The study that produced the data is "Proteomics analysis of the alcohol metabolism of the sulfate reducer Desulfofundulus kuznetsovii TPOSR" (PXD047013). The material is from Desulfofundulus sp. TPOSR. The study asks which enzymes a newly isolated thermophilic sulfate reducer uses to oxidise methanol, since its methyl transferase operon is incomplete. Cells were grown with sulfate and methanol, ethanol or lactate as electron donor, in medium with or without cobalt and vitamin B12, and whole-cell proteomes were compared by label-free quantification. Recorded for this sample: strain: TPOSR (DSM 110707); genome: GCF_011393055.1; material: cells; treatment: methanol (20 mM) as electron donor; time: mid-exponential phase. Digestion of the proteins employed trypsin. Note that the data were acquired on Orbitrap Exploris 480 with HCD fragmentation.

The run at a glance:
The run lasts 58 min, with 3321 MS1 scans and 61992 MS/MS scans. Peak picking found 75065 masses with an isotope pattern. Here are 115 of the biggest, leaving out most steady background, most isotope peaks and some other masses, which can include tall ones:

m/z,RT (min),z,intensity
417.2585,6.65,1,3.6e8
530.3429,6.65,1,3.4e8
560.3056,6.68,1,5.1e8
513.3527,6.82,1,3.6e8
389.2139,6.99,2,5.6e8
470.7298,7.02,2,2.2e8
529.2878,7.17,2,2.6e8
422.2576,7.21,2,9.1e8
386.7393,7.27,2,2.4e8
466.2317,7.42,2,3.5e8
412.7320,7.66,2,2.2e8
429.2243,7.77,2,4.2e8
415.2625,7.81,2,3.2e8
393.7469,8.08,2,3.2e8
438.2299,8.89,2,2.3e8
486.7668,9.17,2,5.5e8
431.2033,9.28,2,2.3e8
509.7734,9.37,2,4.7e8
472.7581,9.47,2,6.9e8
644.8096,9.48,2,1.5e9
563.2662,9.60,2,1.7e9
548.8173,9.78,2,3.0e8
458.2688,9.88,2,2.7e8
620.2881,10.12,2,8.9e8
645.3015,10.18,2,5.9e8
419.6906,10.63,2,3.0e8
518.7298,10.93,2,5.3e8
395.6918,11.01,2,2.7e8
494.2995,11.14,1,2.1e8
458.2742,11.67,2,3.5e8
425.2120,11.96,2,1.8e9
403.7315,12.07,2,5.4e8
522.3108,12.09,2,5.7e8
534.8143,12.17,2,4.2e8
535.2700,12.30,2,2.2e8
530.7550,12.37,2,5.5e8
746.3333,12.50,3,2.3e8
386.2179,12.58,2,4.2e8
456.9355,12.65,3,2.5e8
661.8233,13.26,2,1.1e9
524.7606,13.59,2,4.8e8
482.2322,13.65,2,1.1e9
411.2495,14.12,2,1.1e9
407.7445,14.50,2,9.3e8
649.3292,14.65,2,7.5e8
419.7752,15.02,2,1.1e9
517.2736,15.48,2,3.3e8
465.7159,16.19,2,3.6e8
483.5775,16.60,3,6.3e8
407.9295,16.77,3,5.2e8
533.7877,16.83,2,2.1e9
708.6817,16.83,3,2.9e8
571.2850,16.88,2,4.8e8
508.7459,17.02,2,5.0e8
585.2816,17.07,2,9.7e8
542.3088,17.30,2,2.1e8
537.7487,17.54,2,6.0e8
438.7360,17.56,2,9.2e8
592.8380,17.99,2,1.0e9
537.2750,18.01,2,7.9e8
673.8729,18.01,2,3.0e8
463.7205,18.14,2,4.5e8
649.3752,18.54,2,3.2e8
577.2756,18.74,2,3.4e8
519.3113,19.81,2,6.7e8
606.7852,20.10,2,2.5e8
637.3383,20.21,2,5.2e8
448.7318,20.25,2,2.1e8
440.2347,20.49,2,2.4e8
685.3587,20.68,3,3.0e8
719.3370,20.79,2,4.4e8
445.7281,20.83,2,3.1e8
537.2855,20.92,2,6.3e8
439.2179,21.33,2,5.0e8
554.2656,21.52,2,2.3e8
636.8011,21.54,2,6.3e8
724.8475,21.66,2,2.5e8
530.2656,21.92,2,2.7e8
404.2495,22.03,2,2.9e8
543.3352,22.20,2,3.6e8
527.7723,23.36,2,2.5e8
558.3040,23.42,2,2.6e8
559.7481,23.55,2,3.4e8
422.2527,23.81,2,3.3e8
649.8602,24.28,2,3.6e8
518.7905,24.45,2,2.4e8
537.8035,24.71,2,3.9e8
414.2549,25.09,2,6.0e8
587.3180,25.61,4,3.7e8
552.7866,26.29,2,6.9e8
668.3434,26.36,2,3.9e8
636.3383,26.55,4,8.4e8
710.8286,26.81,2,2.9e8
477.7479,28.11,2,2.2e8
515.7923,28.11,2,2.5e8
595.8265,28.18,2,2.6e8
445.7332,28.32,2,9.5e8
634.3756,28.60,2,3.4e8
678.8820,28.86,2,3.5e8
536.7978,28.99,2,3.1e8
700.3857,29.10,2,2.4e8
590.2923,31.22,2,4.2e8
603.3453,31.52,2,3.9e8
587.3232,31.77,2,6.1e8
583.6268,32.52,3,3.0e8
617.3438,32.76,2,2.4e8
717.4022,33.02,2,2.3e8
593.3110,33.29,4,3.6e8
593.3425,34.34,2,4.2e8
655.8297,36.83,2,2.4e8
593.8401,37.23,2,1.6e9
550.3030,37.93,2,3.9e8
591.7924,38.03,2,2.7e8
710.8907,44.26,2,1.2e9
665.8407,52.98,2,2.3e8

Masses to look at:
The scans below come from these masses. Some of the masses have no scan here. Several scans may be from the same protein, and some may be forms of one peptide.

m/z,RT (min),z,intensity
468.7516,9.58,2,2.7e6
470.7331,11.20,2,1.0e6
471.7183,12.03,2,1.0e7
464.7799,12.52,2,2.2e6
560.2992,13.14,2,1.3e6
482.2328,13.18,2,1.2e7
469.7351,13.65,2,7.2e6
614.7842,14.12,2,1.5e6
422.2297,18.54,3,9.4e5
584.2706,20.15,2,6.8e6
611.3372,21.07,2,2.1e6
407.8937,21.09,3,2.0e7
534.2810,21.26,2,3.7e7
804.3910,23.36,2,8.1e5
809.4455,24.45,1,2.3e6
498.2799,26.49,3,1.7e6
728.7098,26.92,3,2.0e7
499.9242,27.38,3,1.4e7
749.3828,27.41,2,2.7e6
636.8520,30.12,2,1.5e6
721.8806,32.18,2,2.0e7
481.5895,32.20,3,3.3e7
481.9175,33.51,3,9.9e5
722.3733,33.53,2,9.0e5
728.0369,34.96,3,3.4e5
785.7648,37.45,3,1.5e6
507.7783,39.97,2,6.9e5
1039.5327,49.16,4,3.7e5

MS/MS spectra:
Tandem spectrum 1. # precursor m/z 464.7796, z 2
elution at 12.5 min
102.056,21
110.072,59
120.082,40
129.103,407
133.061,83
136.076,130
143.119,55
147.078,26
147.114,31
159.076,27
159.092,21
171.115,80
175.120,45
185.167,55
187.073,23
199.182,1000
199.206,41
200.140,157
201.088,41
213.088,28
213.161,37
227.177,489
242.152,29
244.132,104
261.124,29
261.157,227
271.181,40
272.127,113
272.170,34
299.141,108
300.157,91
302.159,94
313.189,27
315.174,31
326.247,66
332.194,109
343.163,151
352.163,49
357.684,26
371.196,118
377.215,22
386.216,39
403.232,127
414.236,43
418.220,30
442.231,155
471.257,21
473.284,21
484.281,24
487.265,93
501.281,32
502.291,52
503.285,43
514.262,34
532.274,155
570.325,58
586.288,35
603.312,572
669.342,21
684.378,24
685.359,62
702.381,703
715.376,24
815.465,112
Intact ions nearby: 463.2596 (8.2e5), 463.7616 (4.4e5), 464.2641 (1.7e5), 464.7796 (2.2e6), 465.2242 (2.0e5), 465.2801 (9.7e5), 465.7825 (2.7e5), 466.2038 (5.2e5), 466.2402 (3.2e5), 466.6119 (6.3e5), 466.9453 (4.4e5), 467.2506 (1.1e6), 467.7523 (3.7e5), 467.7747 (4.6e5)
Fragment assignments:
102.056,immonium E
133.061,y1
143.119,int. VA-CO
171.115,int. VA
185.167,int. IV-CO
199.182,a2
200.140,int. AK
201.088,int. AE
213.161,int. IV
227.177,b2
244.132,y2-NH3
261.157,y2
272.127,int. AEA
300.157,int. VAE
302.159,y6++
326.247,b3
332.194,y3
343.163,int. AEAA
371.196,int. VAEA
403.232,y4
514.262,y5-H2O
532.274,y5
586.288,y6-NH3
603.312,y6
685.359,y7-NH3
702.381,y7
815.465,y8
Likeliest peptide: IIVAEAAKN 99%

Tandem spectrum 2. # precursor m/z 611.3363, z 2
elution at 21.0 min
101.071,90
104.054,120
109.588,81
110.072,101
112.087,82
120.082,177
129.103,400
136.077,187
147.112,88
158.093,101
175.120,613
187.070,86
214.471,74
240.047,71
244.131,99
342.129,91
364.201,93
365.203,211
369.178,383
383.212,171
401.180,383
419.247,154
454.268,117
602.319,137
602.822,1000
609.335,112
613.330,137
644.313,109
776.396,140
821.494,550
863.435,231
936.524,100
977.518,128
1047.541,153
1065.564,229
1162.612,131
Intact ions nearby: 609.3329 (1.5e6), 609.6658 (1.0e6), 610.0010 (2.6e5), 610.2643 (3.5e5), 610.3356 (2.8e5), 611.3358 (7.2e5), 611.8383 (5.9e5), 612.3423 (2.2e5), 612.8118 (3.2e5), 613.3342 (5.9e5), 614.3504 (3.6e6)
Fragment assignments:
112.087,immonium R-NH3
136.077,immonium Y
158.093,y1-NH3
175.120,y1
401.180,b3
602.319,precursor-H2O++
602.822,precursor-NH3++
609.335,y5
613.330,b5
776.396,b6
821.494,y7
863.435,b7
936.524,y8
1047.541,b9
1065.564,y9
Likeliest peptide: REDLVYSIAR 99%

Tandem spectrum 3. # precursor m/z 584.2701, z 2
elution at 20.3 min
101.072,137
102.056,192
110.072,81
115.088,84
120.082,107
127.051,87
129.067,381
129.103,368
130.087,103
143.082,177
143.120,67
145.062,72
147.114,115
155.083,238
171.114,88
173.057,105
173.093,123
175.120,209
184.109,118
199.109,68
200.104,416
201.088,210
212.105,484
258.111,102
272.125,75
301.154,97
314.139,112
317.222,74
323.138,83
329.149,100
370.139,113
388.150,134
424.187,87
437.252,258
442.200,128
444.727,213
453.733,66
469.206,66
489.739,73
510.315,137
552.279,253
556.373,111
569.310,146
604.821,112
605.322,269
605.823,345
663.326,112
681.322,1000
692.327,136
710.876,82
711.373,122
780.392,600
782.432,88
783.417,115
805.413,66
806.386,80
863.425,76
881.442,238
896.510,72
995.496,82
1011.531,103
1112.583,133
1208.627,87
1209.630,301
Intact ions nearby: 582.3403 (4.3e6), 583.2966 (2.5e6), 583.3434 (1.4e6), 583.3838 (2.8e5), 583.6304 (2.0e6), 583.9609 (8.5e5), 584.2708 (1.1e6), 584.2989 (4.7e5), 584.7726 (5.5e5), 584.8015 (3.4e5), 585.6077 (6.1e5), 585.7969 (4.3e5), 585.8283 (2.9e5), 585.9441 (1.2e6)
Fragment assignments:
102.056,immonium E
145.062,a2
173.057,b2
175.120,y1
370.139,b4-H2O
388.150,b4
437.252,y3
469.206,b5-H2O
489.739,y8-NH3++
552.279,y4
663.326,y5-H2O
681.322,y5
780.392,y6
863.425,y7-H2O
881.442,y7
995.496,y8
Likeliest peptide: GDNTVEDYVR 99%

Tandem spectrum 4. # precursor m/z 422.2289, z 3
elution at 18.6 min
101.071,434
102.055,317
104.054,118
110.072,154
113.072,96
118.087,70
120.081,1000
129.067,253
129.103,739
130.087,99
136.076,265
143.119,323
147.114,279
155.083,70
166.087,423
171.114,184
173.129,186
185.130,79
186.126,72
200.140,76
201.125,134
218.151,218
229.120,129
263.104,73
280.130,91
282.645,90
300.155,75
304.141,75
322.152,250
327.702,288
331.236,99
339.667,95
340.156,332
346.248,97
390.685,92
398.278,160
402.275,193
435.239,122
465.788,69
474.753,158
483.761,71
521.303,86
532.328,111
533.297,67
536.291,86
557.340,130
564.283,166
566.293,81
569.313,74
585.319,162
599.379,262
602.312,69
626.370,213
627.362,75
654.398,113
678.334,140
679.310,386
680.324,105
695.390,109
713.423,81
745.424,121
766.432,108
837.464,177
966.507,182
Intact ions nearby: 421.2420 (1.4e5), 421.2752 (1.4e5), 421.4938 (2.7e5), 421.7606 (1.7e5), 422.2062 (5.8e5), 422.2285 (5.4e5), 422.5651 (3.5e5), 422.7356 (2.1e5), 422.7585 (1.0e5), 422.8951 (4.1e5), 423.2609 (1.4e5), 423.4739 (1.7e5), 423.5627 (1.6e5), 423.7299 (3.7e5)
Fragment assignments:
101.071,a2
102.055,immonium E
129.067,b2
129.103,y1-H2O
130.087,y1-NH3
136.076,immonium Y
147.114,y1
300.155,int. AVE
346.248,y3
474.753,y8-H2O++
483.761,y8++
532.328,y4
533.297,y9++
695.390,y5
766.432,y6
837.464,y7
966.507,y8
Likeliest peptide: GAAVEAAYWAKK 90%; GAAVEAAYWKAK 5%
The peaks leave doubt about the order of one residue pair.

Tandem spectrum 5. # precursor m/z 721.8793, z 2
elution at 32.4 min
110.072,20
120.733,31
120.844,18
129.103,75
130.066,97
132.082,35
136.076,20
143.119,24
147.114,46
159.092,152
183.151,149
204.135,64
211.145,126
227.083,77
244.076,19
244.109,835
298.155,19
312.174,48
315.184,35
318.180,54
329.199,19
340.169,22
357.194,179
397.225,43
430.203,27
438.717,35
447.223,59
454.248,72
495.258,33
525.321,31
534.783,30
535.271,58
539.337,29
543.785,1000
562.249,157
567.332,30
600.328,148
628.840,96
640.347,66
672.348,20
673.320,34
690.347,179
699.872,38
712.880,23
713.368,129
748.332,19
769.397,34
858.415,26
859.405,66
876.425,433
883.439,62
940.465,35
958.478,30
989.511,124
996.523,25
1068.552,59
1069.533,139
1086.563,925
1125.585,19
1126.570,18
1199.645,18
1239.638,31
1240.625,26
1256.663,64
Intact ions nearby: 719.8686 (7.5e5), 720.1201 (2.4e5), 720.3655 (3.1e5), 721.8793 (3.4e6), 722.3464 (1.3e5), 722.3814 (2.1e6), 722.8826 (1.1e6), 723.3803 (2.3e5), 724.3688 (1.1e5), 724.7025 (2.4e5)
Fragment assignments:
129.103,y1-H2O
147.114,y1
159.092,immonium W
183.151,int. LP-CO
204.135,y2
211.145,int. LP
244.109,b2
315.184,int. WK
318.180,y3
329.199,a3
357.194,b3
397.225,int. PIW
430.203,y7-NH3++
438.717,y7++
447.223,y4
454.248,b4
495.258,y8++
525.321,int. PIWK
534.783,y9-H2O++
535.271,y9-NH3++
539.337,a5
543.785,y9++
562.249,y5
567.332,b5
600.328,y10++
628.840,y11++
640.347,int. PIWKD
673.320,y6-NH3
690.347,y6
712.880,precursor-H2O++
713.368,precursor-NH3++
769.397,int. PIWKDE
858.415,y7-H2O
859.405,y7-NH3
876.425,y7
989.511,y8
1068.552,y9-H2O
1069.533,y9-NH3
1086.563,y9
1125.585,b9
1199.645,y10
1256.663,y11
Likeliest peptide: WGLPIWKDENGK 99%

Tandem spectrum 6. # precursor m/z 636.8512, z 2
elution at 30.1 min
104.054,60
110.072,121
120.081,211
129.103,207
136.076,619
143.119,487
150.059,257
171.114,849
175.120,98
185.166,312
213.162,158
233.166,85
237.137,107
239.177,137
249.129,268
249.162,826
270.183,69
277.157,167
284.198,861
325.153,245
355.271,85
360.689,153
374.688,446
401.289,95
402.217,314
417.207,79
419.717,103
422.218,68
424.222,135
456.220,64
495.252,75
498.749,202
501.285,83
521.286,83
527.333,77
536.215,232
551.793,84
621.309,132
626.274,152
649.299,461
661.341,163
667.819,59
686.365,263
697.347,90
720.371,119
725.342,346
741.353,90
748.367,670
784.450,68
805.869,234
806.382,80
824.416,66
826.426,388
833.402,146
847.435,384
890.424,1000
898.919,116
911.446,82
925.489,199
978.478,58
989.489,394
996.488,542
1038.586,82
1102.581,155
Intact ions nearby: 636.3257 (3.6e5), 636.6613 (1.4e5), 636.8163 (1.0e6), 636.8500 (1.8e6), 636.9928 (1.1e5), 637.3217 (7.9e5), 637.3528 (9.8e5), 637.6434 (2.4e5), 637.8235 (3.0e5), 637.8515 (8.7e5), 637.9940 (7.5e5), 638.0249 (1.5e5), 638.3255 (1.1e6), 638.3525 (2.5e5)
Fragment assignments:
104.054,immonium M
110.072,immonium H
120.081,immonium F
143.119,a2
171.114,b2
270.183,int. LVG
284.198,b3
402.217,y3
417.207,y8++
495.252,y10++
501.285,y4
551.793,y11++
686.365,y7
826.426,y9-CH4SO
833.402,y8
890.424,y9
925.489,y10-CH4SO
989.489,y10
1038.586,y11-CH4SO
1102.581,y11
Likeliest peptide: AVLVGM(ox)GGAVHVF 90%

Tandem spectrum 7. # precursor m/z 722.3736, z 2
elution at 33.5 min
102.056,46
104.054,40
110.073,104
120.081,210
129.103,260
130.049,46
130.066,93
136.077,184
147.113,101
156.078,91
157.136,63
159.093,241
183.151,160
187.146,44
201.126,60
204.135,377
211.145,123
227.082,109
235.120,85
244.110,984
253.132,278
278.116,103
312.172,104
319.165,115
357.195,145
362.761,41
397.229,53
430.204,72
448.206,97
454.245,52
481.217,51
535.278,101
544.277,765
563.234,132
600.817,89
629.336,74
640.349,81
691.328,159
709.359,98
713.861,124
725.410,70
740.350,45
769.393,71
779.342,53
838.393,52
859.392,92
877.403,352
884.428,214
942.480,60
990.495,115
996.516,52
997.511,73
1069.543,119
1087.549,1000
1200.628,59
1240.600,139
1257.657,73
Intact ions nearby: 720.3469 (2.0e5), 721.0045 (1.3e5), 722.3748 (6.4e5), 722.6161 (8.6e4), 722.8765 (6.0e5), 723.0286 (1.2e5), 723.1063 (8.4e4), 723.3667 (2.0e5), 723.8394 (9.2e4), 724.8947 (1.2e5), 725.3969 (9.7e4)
Relative to scan 5, this peptide measures about 0.99 Da heavier. The peaks in common include scan 5's b2, b3, b4, y1 and y2. Moved by the same mass: that scan's y3 to 319.165, y4 to 448.206, y5 to 563.234, y6 to 691.328, y7 to 877.403.
Fragment assignments:
102.056,immonium E
129.103,y1-H2O
147.113,y1
159.093,immonium W
183.151,int. LP-CO
204.135,y2
211.145,int. LP
244.110,b2
319.165,y3
357.195,b3
430.204,y7-H2O++
448.206,y4
454.245,b4
535.278,y9-H2O++
544.277,y9++
563.234,y5
600.817,y10++
629.336,y11++
640.349,int. PIWKD
691.328,y6
713.861,precursor-NH3++
769.393,int. PIWKDE
859.392,y7-H2O
877.403,y7
990.495,y8
1069.543,y9-H2O
1087.549,y9
1200.628,y10
1240.600,b10
1257.657,y11
Likeliest peptide: WGLPIWKDEN(deam)GK 99%

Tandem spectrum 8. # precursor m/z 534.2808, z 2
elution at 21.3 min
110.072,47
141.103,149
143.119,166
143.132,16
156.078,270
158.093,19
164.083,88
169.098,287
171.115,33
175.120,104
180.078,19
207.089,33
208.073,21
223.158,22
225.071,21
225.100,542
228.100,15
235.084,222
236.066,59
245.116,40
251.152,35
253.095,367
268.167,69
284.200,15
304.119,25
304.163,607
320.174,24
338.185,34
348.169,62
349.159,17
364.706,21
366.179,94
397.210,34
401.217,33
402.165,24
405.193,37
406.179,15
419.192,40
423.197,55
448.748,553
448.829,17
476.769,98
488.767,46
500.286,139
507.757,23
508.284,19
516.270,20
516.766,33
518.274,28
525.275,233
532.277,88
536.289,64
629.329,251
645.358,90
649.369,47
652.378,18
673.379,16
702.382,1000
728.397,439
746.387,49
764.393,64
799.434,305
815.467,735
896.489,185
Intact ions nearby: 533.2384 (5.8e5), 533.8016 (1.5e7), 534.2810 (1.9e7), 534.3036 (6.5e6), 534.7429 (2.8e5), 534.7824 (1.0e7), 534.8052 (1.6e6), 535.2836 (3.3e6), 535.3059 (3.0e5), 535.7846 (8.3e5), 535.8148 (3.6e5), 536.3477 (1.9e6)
Fragment assignments:
110.072,immonium H
143.119,int. LG-CO
158.093,y1-NH3
171.115,int. LG
175.120,y1
223.158,int. HL-CO
225.100,a2
235.084,b2-H2O
236.066,b2-NH3
251.152,int. HL
253.095,b2
284.200,int. LGL
304.163,y2
338.185,a3
348.169,b3-H2O
366.179,b3
402.165,y3-NH3
405.193,b4-H2O
406.179,b4-NH3
419.192,y3
423.197,b4
476.769,y8++
518.274,b5-H2O
525.275,precursor-H2O++
532.277,y4
536.289,b5
645.358,y5
649.369,b6
702.382,y6
746.387,b7-H2O
764.393,b7
815.467,y7
Likeliest peptide: N(deam)HLGLIDER 99%

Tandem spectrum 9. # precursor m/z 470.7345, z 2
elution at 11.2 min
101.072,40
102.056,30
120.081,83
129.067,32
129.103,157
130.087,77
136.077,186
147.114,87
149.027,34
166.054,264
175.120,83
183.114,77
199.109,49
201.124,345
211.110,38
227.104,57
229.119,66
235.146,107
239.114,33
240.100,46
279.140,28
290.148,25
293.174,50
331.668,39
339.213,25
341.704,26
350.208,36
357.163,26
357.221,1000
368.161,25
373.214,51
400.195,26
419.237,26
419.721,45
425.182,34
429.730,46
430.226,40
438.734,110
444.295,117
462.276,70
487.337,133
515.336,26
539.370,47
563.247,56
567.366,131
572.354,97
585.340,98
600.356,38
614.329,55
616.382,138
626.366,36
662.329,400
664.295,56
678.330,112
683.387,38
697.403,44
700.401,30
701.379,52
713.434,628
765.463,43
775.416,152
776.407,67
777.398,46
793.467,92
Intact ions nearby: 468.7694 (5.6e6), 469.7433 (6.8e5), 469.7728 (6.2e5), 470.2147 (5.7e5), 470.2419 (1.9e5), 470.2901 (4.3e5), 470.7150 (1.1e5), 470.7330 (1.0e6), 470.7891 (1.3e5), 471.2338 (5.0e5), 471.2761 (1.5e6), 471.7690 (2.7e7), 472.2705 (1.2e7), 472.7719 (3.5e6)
Fragment assignments:
101.072,immonium Q
102.056,y1-CH4SO
136.077,immonium Y
166.054,y1
235.146,a2
279.140,y2
331.668,b5++
400.195,int. RQD
438.734,precursor-CH4SO++
614.329,y5-CH4SO
662.329,b5
678.330,y5
775.416,b6
777.398,y6
Likeliest peptide: YVRQDLM(ox) 98%

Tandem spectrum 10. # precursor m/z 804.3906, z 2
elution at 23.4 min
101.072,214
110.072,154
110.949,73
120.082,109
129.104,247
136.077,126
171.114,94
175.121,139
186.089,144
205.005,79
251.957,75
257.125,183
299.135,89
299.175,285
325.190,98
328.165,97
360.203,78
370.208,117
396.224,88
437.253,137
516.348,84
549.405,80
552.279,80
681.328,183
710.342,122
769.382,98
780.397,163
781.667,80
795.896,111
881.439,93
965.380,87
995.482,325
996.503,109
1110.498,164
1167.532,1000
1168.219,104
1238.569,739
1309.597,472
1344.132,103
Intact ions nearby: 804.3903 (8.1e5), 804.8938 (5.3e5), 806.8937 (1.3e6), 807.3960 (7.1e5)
Against scan 3, the neutral mass is about 440.24 Da heavier. Shared peaks include that scan's y1, y3, y4, y5, y6, y7 and y8.
Fragment assignments:
101.072,immonium Q
136.077,immonium Y
171.114,b2
175.121,y1
186.089,int. GQ
257.125,int. GQA
299.175,b3
328.165,int. GQAA
370.208,b4
437.253,y3
552.279,y4
681.328,y5
710.342,y13-H2O++
780.397,y6
881.439,y7
995.482,y8
1110.498,y9
1167.532,y10
1238.569,y11
1309.597,y12
Likeliest peptide: IGQAAGDNTVEDYVR 99%

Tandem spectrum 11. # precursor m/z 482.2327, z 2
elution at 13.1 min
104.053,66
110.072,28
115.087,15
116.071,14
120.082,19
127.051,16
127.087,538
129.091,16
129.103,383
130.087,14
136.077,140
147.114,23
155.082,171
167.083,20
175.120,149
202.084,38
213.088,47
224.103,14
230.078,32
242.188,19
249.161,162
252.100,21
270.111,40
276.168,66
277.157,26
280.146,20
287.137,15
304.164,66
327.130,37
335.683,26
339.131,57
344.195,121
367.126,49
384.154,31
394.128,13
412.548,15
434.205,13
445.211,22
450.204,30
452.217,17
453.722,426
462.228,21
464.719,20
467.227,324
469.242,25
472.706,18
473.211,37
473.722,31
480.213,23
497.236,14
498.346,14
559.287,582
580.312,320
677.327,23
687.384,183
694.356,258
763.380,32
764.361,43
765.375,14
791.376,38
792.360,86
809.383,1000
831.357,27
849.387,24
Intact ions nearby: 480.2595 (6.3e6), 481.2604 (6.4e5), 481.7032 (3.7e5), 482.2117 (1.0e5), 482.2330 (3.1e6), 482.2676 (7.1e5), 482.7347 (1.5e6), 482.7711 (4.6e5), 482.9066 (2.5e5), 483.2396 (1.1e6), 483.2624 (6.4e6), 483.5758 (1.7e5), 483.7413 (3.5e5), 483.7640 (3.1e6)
Fragment assignments:
127.087,a2
136.077,immonium Y
155.082,b2
175.120,y1
202.084,int. DN-CO
213.088,int. PD
230.078,int. DN
249.161,int. IY-CO
252.100,b3-H2O
270.111,b3
277.157,int. IY
287.137,y2-NH3
304.164,y2
327.130,int. PDN
367.126,b4-NH3
384.154,b4
445.211,y7-NH3++
450.204,y3-NH3
453.722,y7++
467.227,y3
469.242,a5
473.722,precursor-NH3++
480.213,b5-NH3
497.236,b5
580.312,y4
677.327,y5-NH3
694.356,y5
791.376,y6-H2O
792.360,y6-NH3
809.383,y6
Likeliest peptide: GPDNIYER 99%

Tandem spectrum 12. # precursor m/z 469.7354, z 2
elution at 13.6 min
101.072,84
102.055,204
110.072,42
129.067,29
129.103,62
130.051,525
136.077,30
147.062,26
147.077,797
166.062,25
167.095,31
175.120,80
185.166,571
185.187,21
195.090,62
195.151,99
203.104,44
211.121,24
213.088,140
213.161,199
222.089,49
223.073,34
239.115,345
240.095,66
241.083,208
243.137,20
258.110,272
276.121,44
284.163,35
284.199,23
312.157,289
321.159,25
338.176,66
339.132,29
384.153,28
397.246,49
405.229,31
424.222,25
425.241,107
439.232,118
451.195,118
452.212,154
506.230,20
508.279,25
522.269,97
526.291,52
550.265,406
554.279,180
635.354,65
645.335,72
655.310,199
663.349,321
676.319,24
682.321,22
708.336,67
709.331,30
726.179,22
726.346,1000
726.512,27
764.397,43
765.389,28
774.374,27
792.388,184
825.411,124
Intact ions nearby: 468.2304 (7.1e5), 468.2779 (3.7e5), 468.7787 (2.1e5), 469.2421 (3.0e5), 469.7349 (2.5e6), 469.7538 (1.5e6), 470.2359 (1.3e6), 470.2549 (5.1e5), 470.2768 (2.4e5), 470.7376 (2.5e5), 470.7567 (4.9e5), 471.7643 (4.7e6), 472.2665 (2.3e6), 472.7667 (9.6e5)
Fragment assignments:
101.072,immonium Q
102.055,immonium E
110.072,immonium H
129.067,y1-H2O
130.051,y1-NH3
147.077,y1
211.121,a2
239.115,b2
258.110,y2-H2O
276.121,y2
312.157,int. PDV
425.241,int. PDVL
451.195,b4
522.269,a5
550.265,b5
635.354,a6
645.335,b6-H2O
663.349,b6
764.397,a7
774.374,b7-H2O
792.388,b7
Likeliest peptide: THPDVLEQ 98%

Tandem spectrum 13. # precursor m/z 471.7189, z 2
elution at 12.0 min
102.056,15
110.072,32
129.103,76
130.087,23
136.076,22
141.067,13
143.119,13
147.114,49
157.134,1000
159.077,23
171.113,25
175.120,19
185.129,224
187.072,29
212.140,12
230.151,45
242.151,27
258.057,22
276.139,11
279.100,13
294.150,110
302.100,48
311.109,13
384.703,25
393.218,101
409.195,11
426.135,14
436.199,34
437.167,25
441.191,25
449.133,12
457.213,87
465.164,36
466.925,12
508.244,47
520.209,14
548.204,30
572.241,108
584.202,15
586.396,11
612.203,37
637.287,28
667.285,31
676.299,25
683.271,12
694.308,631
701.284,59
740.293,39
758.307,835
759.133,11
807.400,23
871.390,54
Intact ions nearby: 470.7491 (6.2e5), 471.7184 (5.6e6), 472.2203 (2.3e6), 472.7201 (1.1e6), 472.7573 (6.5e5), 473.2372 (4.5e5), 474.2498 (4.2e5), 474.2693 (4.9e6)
Fragment assignments:
102.056,immonium E
129.103,y1-H2O
130.087,y1-NH3
136.076,immonium Y
143.119,int. LG-CO
147.114,y1
157.134,a2
159.077,int. GE-CO
171.113,int. LG
185.129,b2
187.072,int. GE
230.151,y2-CH4SO
242.151,b3
276.139,y2-H2O
279.100,int. DY
294.150,y2
302.100,int. GED
311.109,int. YM(ox)
393.218,y3-CH4SO
426.135,int. DYM(ox)
436.199,y7++
457.213,y3
465.164,int. GEDY
508.244,y4-CH4SO
572.241,y4
637.287,y5-CH4SO
683.271,y5-H2O
694.308,y6-CH4SO
701.284,y5
740.293,y6-H2O
758.307,y6
871.390,y7
Likeliest peptide: ALGEDYM(ox)K 99%

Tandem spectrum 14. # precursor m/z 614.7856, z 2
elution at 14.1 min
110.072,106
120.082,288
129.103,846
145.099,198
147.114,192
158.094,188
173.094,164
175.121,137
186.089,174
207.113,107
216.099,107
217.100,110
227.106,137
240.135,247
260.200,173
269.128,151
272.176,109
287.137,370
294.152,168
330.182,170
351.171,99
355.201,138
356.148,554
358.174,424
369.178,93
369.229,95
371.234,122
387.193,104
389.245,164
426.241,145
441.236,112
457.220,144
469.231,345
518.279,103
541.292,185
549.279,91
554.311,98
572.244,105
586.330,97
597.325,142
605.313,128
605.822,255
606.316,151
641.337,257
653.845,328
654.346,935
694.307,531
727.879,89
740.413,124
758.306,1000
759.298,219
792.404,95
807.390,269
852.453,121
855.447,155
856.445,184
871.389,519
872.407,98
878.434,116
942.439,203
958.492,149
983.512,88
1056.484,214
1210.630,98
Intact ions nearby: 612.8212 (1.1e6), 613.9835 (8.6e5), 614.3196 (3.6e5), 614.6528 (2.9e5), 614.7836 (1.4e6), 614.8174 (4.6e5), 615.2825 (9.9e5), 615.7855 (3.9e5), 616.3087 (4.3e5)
Relative to scan 13, the neutral mass is about 286.13 Da heavier. The peaks in common include scan 13's y1, y2, y3, y4, y6 and y7.
Fragment assignments:
129.103,y1-H2O
145.099,a2
147.114,y1
173.094,b2
269.128,b3-H2O
287.137,b3
294.152,y2
330.182,a4
358.174,b4
457.220,y3
572.244,y4
694.307,y6-CH4SO
758.306,y6
807.390,y7-CH4SO
871.389,y7
878.434,y8-CH4SO
942.439,y8
1056.484,y9
Likeliest peptide: ATNALGEDYM(ox)K 99%

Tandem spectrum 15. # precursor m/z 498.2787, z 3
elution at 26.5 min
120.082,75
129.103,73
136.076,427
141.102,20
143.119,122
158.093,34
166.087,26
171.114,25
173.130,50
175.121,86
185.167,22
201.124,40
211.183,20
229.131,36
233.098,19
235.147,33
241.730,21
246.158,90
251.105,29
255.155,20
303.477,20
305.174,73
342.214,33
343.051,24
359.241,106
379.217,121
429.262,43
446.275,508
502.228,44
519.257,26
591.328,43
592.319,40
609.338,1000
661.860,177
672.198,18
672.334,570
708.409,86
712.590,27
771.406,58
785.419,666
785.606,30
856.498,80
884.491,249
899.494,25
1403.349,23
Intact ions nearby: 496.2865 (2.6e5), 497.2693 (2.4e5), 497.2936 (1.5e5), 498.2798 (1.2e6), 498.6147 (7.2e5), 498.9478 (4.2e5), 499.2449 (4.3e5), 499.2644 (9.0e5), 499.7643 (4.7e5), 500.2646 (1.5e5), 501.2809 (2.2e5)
Against scan 2, the neutral mass is about 271.16 Da heavier. Recurring here: scan 2's y1 and y5. Shifted by that mass: scan 2's b3 to 672.334 (b6 here), b5 to 884.491 (b8 here).
Fragment assignments:
136.076,immonium Y
143.119,a2
158.093,y1-NH3
171.114,b2
173.130,int. SI-CO
175.121,y1
201.124,int. SI
229.131,y2-NH3
246.158,y2
251.105,int. YS
305.174,y5++
342.214,y3-NH3
359.241,y3
446.275,y4
502.228,int. TRED
591.328,y5-H2O
609.338,y5
661.860,y11++
672.334,b6
708.409,y6
785.419,b7
856.498,a8
884.491,b8
Likeliest peptide: GITREDLVYSIAR 99%

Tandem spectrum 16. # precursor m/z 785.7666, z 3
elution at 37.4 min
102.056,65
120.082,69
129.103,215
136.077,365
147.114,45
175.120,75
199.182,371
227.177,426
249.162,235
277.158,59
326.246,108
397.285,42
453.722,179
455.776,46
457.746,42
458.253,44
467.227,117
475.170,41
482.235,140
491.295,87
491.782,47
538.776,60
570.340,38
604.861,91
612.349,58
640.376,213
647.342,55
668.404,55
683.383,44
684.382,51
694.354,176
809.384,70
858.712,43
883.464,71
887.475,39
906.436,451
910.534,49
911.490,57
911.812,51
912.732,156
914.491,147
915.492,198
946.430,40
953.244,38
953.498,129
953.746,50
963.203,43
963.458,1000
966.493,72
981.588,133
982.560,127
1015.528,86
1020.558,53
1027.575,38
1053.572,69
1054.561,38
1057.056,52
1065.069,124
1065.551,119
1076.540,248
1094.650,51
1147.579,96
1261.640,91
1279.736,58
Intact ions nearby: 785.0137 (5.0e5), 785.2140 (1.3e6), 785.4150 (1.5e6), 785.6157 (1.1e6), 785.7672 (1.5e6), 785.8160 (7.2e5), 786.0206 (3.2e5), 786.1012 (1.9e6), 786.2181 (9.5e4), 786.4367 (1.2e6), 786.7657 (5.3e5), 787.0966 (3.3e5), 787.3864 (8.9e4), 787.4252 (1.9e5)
Relative to scan 11, this peptide measures about 1391.83 Da heavier. Shared peaks include that scan's y1, y3, y5, y6 and y7++.
Fragment assignments:
102.056,immonium E
136.077,immonium Y
175.120,y1
199.182,a2
227.177,b2
249.162,int. IY-CO
277.158,int. IY
326.246,b3
397.285,b4
453.722,y7++
455.776,b9++
467.227,y3
482.235,y8++
491.295,b10++
538.776,y9++
604.861,b12++
640.376,b13++
668.404,b7
694.354,y5
809.384,y6
906.436,y7
910.534,b9
915.492,y17++
946.430,y8-NH3
963.458,y8
981.588,b10
1015.528,y19++
1065.069,y20++
1076.540,y9
1094.650,b11
1147.579,y10
1261.640,y11
1279.736,b13
Likeliest peptide: IIVAEAAKNALNALGPDNIYER 99%

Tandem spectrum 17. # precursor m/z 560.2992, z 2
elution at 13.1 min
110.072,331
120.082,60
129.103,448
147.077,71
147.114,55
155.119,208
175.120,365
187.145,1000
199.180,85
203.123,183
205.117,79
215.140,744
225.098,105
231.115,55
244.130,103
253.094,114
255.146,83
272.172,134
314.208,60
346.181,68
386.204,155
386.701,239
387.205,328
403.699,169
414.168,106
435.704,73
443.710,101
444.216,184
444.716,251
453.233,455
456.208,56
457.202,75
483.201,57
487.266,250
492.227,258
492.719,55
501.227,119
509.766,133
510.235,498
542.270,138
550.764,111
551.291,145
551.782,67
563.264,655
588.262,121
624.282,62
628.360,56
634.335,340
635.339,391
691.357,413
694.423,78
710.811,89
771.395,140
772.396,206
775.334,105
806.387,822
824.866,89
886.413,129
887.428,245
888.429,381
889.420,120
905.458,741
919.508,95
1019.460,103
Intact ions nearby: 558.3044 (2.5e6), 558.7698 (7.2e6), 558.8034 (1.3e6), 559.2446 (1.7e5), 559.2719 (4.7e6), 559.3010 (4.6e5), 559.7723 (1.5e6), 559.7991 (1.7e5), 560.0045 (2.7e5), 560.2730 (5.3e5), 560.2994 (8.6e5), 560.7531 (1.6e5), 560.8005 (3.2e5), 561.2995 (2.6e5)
Fragment assignments:
175.120,y1
187.145,a2
215.140,b2
244.130,int. DK
314.208,b3
346.181,y6++
386.204,int. DKAA
403.699,y7++
444.716,y8-NH3++
453.233,y8++
492.227,y4
509.766,y9++
551.291,precursor-H2O++
551.782,precursor-NH3++
563.264,y5
691.357,y6
806.387,y7
888.429,y8-NH3
905.458,y8
Likeliest peptide: TLVDKAAMDR 99%

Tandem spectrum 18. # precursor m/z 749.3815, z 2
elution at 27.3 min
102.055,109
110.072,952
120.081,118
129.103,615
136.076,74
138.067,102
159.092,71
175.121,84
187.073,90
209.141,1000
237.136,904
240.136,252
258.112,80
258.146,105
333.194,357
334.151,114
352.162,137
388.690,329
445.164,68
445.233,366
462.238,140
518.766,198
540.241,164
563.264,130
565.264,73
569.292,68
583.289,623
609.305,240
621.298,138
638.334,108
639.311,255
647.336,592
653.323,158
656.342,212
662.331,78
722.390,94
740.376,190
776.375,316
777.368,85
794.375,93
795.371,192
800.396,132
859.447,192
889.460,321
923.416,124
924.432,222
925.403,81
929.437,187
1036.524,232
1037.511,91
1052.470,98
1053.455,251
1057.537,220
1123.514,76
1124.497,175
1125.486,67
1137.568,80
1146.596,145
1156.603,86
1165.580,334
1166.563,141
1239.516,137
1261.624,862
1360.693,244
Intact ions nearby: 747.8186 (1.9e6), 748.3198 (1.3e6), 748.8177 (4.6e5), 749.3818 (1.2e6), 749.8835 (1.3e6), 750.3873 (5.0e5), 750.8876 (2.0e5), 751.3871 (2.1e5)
Fragment assignments:
102.055,immonium E
110.072,immonium H
120.081,immonium F
159.092,immonium W
209.141,a2
237.136,b2
240.136,int. EK-H2O
258.146,int. EK
333.194,y2
334.151,b3-H2O
352.162,b3
388.690,b7++
445.233,b8++
462.238,y3
518.766,b9++
540.241,b5
583.289,b10++
609.305,y4
621.298,b6-H2O
638.334,b11-H2O++
639.311,b6
647.336,b11++
722.390,y5
740.376,precursor-H2O++
776.375,b7
859.447,y6
889.460,b8
1036.524,b9
1137.568,a10
1146.596,y9
1165.580,b10
1261.624,y10
1360.693,y11
Likeliest peptide: HVDSTVHLFEKW 99%

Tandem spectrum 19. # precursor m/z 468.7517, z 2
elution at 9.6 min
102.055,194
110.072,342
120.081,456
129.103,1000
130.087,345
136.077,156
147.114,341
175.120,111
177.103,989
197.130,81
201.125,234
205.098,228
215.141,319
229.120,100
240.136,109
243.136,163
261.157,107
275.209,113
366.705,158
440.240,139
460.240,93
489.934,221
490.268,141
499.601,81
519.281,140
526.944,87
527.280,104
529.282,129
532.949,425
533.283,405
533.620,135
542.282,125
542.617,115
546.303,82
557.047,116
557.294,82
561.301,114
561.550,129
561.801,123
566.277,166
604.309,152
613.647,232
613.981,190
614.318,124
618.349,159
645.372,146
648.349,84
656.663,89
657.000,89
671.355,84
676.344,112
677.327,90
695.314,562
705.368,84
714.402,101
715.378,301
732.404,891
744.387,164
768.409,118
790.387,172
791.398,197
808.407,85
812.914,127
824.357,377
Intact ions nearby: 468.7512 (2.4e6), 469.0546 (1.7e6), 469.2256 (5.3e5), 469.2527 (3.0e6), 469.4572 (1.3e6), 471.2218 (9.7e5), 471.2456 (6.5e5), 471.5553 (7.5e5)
Fragment assignments:
102.055,immonium E
120.081,immonium F
129.103,y1-H2O
130.087,y1-NH3
147.114,y1
177.103,a2
205.098,b2
261.157,y2
366.705,y6++
440.240,y7++
460.240,precursor-NH3++
546.303,y4
645.372,y5
648.349,a6
676.344,b6
715.378,y6-NH3
732.404,y6
790.387,b7
Likeliest peptide: GFSVRENK 99%

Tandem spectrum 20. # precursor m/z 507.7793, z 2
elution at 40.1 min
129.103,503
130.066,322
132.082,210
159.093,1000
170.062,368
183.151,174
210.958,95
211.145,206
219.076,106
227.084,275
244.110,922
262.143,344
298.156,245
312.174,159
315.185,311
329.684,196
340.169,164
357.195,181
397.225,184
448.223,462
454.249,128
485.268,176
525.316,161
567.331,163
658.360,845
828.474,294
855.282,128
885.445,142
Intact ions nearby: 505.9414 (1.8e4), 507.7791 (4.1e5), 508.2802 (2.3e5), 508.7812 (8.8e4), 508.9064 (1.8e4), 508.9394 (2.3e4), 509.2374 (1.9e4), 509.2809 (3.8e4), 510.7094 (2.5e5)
Relative to scan 5, the neutral mass is about 428.20 Da lighter. Shared peaks include that scan's b2, b3, b4 and b5. Shifted by that mass, divided by the ion's charge: scan 5's y6 to 262.143 (y2 here), y7 to 448.223 (y3 here), y9 to 658.360 (y5 here), y9++ to 329.684 (y5++ here), y11 to 828.474 (y7 here).
Fragment assignments:
159.093,immonium W
183.151,int. LP-CO
211.145,int. LP
244.110,b2
262.143,y2
315.185,int. WK
329.684,y5++
357.195,b3
397.225,int. PIW
448.223,y3
454.249,b4
567.331,b5
658.360,y5
828.474,y7
Likeliest peptide: WGLPIWKD 99%

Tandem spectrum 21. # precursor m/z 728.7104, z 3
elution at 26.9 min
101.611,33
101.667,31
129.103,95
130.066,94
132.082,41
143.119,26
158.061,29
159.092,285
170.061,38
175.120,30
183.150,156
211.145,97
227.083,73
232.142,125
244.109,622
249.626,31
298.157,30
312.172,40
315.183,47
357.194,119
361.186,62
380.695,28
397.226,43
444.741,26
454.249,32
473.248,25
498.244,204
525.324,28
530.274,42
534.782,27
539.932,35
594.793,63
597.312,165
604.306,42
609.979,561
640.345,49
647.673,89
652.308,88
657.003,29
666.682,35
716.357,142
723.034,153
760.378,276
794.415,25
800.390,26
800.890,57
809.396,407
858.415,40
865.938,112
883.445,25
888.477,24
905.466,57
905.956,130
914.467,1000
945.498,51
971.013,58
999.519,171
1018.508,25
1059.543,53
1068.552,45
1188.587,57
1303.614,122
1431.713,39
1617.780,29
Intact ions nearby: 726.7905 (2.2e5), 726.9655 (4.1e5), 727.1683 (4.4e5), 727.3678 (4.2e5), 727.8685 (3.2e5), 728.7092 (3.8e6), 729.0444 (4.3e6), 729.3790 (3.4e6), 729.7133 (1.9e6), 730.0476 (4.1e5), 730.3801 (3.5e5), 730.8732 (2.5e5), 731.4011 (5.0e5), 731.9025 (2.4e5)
Relative to scan 5, this peptide measures about 741.37 Da heavier. Recurring here: scan 5's b2, b3 and b4. Shifted by that mass: scan 5's y1 to 888.477 (y7 here), y2 to 945.498 (y8 here), y3 to 1059.543 (y9 here), y4 to 1188.587 (y10 here), y5 to 1303.614 (y11 here).
Fragment assignments:
159.092,immonium W
175.120,y1
183.150,int. LP-CO
211.145,int. LP
232.142,y2
244.109,b2
249.626,y4++
315.183,int. WK
357.194,b3
361.186,y3
380.695,y6++
397.226,int. PIW
444.741,y7++
454.249,b4
473.248,y8++
498.244,y4
525.324,int. PIWK
530.274,y9++
594.793,y10++
597.312,y5
609.979,y15+++
640.345,int. PIWKD
647.673,y16+++
652.308,y11++
666.682,y17+++
716.357,y12++
723.034,precursor-NH3+++
760.378,y6
794.415,b13++
800.390,y13-H2O++
800.890,y13-NH3++
809.396,y13++
865.938,y14++
888.477,y7
905.466,y15-H2O++
905.956,y15-NH3++
914.467,y15++
945.498,y8
971.013,y16++
999.519,y17++
1059.543,y9
1188.587,y10
1303.614,y11
1431.713,y12
1617.780,y13
Likeliest peptide: WGLPIWKDENGKYVHEGR 99%

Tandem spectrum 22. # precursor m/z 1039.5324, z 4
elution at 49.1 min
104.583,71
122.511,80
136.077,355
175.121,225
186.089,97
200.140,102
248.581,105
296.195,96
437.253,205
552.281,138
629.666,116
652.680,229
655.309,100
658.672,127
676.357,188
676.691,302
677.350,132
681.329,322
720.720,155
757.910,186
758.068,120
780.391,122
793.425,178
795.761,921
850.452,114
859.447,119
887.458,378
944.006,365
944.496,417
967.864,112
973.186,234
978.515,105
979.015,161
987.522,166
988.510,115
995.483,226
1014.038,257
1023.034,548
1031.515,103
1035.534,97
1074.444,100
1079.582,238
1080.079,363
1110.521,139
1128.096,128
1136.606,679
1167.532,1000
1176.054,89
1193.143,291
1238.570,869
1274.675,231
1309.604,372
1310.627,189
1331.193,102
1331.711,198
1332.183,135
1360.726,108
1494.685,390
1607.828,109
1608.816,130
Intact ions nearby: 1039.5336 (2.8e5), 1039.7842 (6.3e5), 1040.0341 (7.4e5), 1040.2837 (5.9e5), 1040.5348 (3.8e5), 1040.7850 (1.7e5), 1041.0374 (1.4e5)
Relative to scan 10, this peptide measures about 2547.33 Da heavier. Shared peaks include that scan's y4, y5, y6, y8, y9, y10, y11 and y12.
Fragment assignments:
136.077,immonium Y
175.121,y1
186.089,int. GQ
200.140,int. KA
296.195,b3-H2O
437.253,y3
552.281,y4
629.666,b19+++
655.309,y12++
658.672,b20+++
681.329,y5
757.910,b15++
758.068,b23+++
780.391,y6
793.425,b16++
795.761,b24+++
887.458,b18++
944.006,b19++
973.186,b29+++
978.515,b20-H2O++
979.015,b20-NH3++
987.522,b20++
995.483,y8
1014.038,b21-H2O++
1023.034,b21++
1079.582,b22++
1080.079,b22++ iso1
1110.521,y9
1128.096,b23-NH3++
1136.606,b23++
1167.532,y10
1193.143,b24++
1238.570,y11
1274.675,b25++
1309.604,y12
1494.685,y14
Likeliest peptide: VTLVDKAAMDRSGAVAMGLSAINLYIGQAAGDNTVEDYVR 99%

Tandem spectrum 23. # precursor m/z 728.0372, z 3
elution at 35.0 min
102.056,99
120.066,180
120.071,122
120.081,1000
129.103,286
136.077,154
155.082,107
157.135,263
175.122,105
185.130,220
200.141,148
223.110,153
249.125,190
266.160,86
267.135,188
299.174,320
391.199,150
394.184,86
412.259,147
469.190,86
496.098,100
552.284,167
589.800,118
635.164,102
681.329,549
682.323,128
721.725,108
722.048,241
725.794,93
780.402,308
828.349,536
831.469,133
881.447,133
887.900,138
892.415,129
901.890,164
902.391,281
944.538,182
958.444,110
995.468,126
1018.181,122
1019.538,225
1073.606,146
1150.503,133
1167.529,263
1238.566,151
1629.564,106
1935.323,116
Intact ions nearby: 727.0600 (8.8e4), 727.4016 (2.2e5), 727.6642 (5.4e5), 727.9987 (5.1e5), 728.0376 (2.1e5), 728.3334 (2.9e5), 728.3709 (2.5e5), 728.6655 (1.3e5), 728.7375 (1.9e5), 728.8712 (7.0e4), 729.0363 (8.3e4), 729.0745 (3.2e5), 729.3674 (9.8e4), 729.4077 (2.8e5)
Relative to scan 10, the neutral mass is about 574.32 Da heavier. Recurring here: that scan's y1, y4, y5, y6, y7, y8, y10 and y11. Moved by the same mass: scan 10's b4 to 944.538 (b9 here).
Fragment assignments:
102.056,immonium E
136.077,immonium Y
157.135,a2
175.122,y1
185.130,b2
299.174,b3
391.199,int. NLY
412.259,b4
552.284,y4
681.329,y5
722.048,precursor-H2O+++
780.402,y6
881.447,y7
944.538,b9
995.468,y8
1150.503,y10-NH3
1167.529,y10
1238.566,y11
Likeliest peptide: AINLYIGQAAGDNTVEDYVR 99%

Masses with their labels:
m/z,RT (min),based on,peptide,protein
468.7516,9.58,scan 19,GFSVRENK,Adenylylsulfate reductase subunit A (A0A1M6L506)
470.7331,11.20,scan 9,YVRQDLM(ox),Adenylylsulfate reductase subunit A (A0A1M6L506)
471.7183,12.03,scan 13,ALGEDYM(ox)K,Adenylylsulfate reductase subunit A (A0A1M6L506)
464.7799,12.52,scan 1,IIVAEAAKN,Adenylylsulfate reductase subunit A (A0A1M6L506)
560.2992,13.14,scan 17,TLVDKAAMDR,Adenylylsulfate reductase subunit A (A0A1M6L506)
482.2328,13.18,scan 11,GPDNIYER,Adenylylsulfate reductase subunit A (A0A1M6L506)
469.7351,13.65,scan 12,THPDVLEQ,Adenylylsulfate reductase subunit A (A0A1M6L506)
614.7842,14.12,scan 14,ATNALGEDYM(ox)K,Adenylylsulfate reductase subunit A (A0A1M6L506)
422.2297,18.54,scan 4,GAAVEAAYWAKK,Adenylylsulfate reductase subunit A (A0A1M6L506)
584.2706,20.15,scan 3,GDNTVEDYVR,Adenylylsulfate reductase subunit A (A0A1M6L506)
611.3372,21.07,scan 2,REDLVYSIAR,Adenylylsulfate reductase subunit A (A0A1M6L506)
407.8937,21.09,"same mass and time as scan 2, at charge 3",REDLVYSIAR,Adenylylsulfate reductase subunit A (A0A1M6L506)
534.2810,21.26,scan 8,N(deam)HLGLIDER,Adenylylsulfate reductase subunit A (A0A1M6L506)
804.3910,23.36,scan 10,IGQAAGDNTVEDYVR,Adenylylsulfate reductase subunit A (A0A1M6L506)
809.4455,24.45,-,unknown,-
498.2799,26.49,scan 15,GITREDLVYSIAR,Adenylylsulfate reductase subunit A (A0A1M6L506)
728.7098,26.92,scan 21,WGLPIWKDENGKYVHEGR,Adenylylsulfate reductase subunit A (A0A1M6L506)
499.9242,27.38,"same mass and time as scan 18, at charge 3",HVDSTVHLFEKW,Adenylylsulfate reductase subunit A (A0A1M6L506)
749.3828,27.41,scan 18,HVDSTVHLFEKW,Adenylylsulfate reductase subunit A (A0A1M6L506)
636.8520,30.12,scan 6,AVLVGM(ox)GGAVHVF,Adenylylsulfate reductase subunit A (A0A1M6L506)
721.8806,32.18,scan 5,WGLPIWKDENGK,Adenylylsulfate reductase subunit A (A0A1M6L506)
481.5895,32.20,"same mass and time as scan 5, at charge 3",WGLPIWKDENGK,Adenylylsulfate reductase subunit A (A0A1M6L506)
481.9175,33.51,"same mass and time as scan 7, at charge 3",WGLPIWKDEN(deam)GK,Adenylylsulfate reductase subunit A (A0A1M6L506)
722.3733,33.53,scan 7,WGLPIWKDEN(deam)GK,Adenylylsulfate reductase subunit A (A0A1M6L506)
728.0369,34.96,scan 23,AINLYIGQAAGDNTVEDYVR,Adenylylsulfate reductase subunit A (A0A1M6L506)
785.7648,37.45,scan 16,IIVAEAAKNALNALGPDNIYER,Adenylylsulfate reductase subunit A (A0A1M6L506)
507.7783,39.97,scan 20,WGLPIWKD,Adenylylsulfate reductase subunit A (A0A1M6L506)
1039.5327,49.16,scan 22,VTLVDKAAMDRSGAVAMGLSAINLYIGQAAGDNTVEDYVR,Adenylylsulfate reductase subunit A (A0A1M6L506)

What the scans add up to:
- Scans 1, 2, 3, 4, 5, 6, 7, 8, 9, 10, 11, 12, 13, 14, 15, 16, 17, 18, 19, 20, 21, 22 and 23: 22 peptides of Adenylylsulfate reductase subunit A (SAMN02745219_03058, A0A1M6L506, Desulfofundulus thermosubterraneus). These scans cover residues 24-35, 40-128, 140-161, 179-186, 194-206, 269-287 and 303-311 of its 627 residues.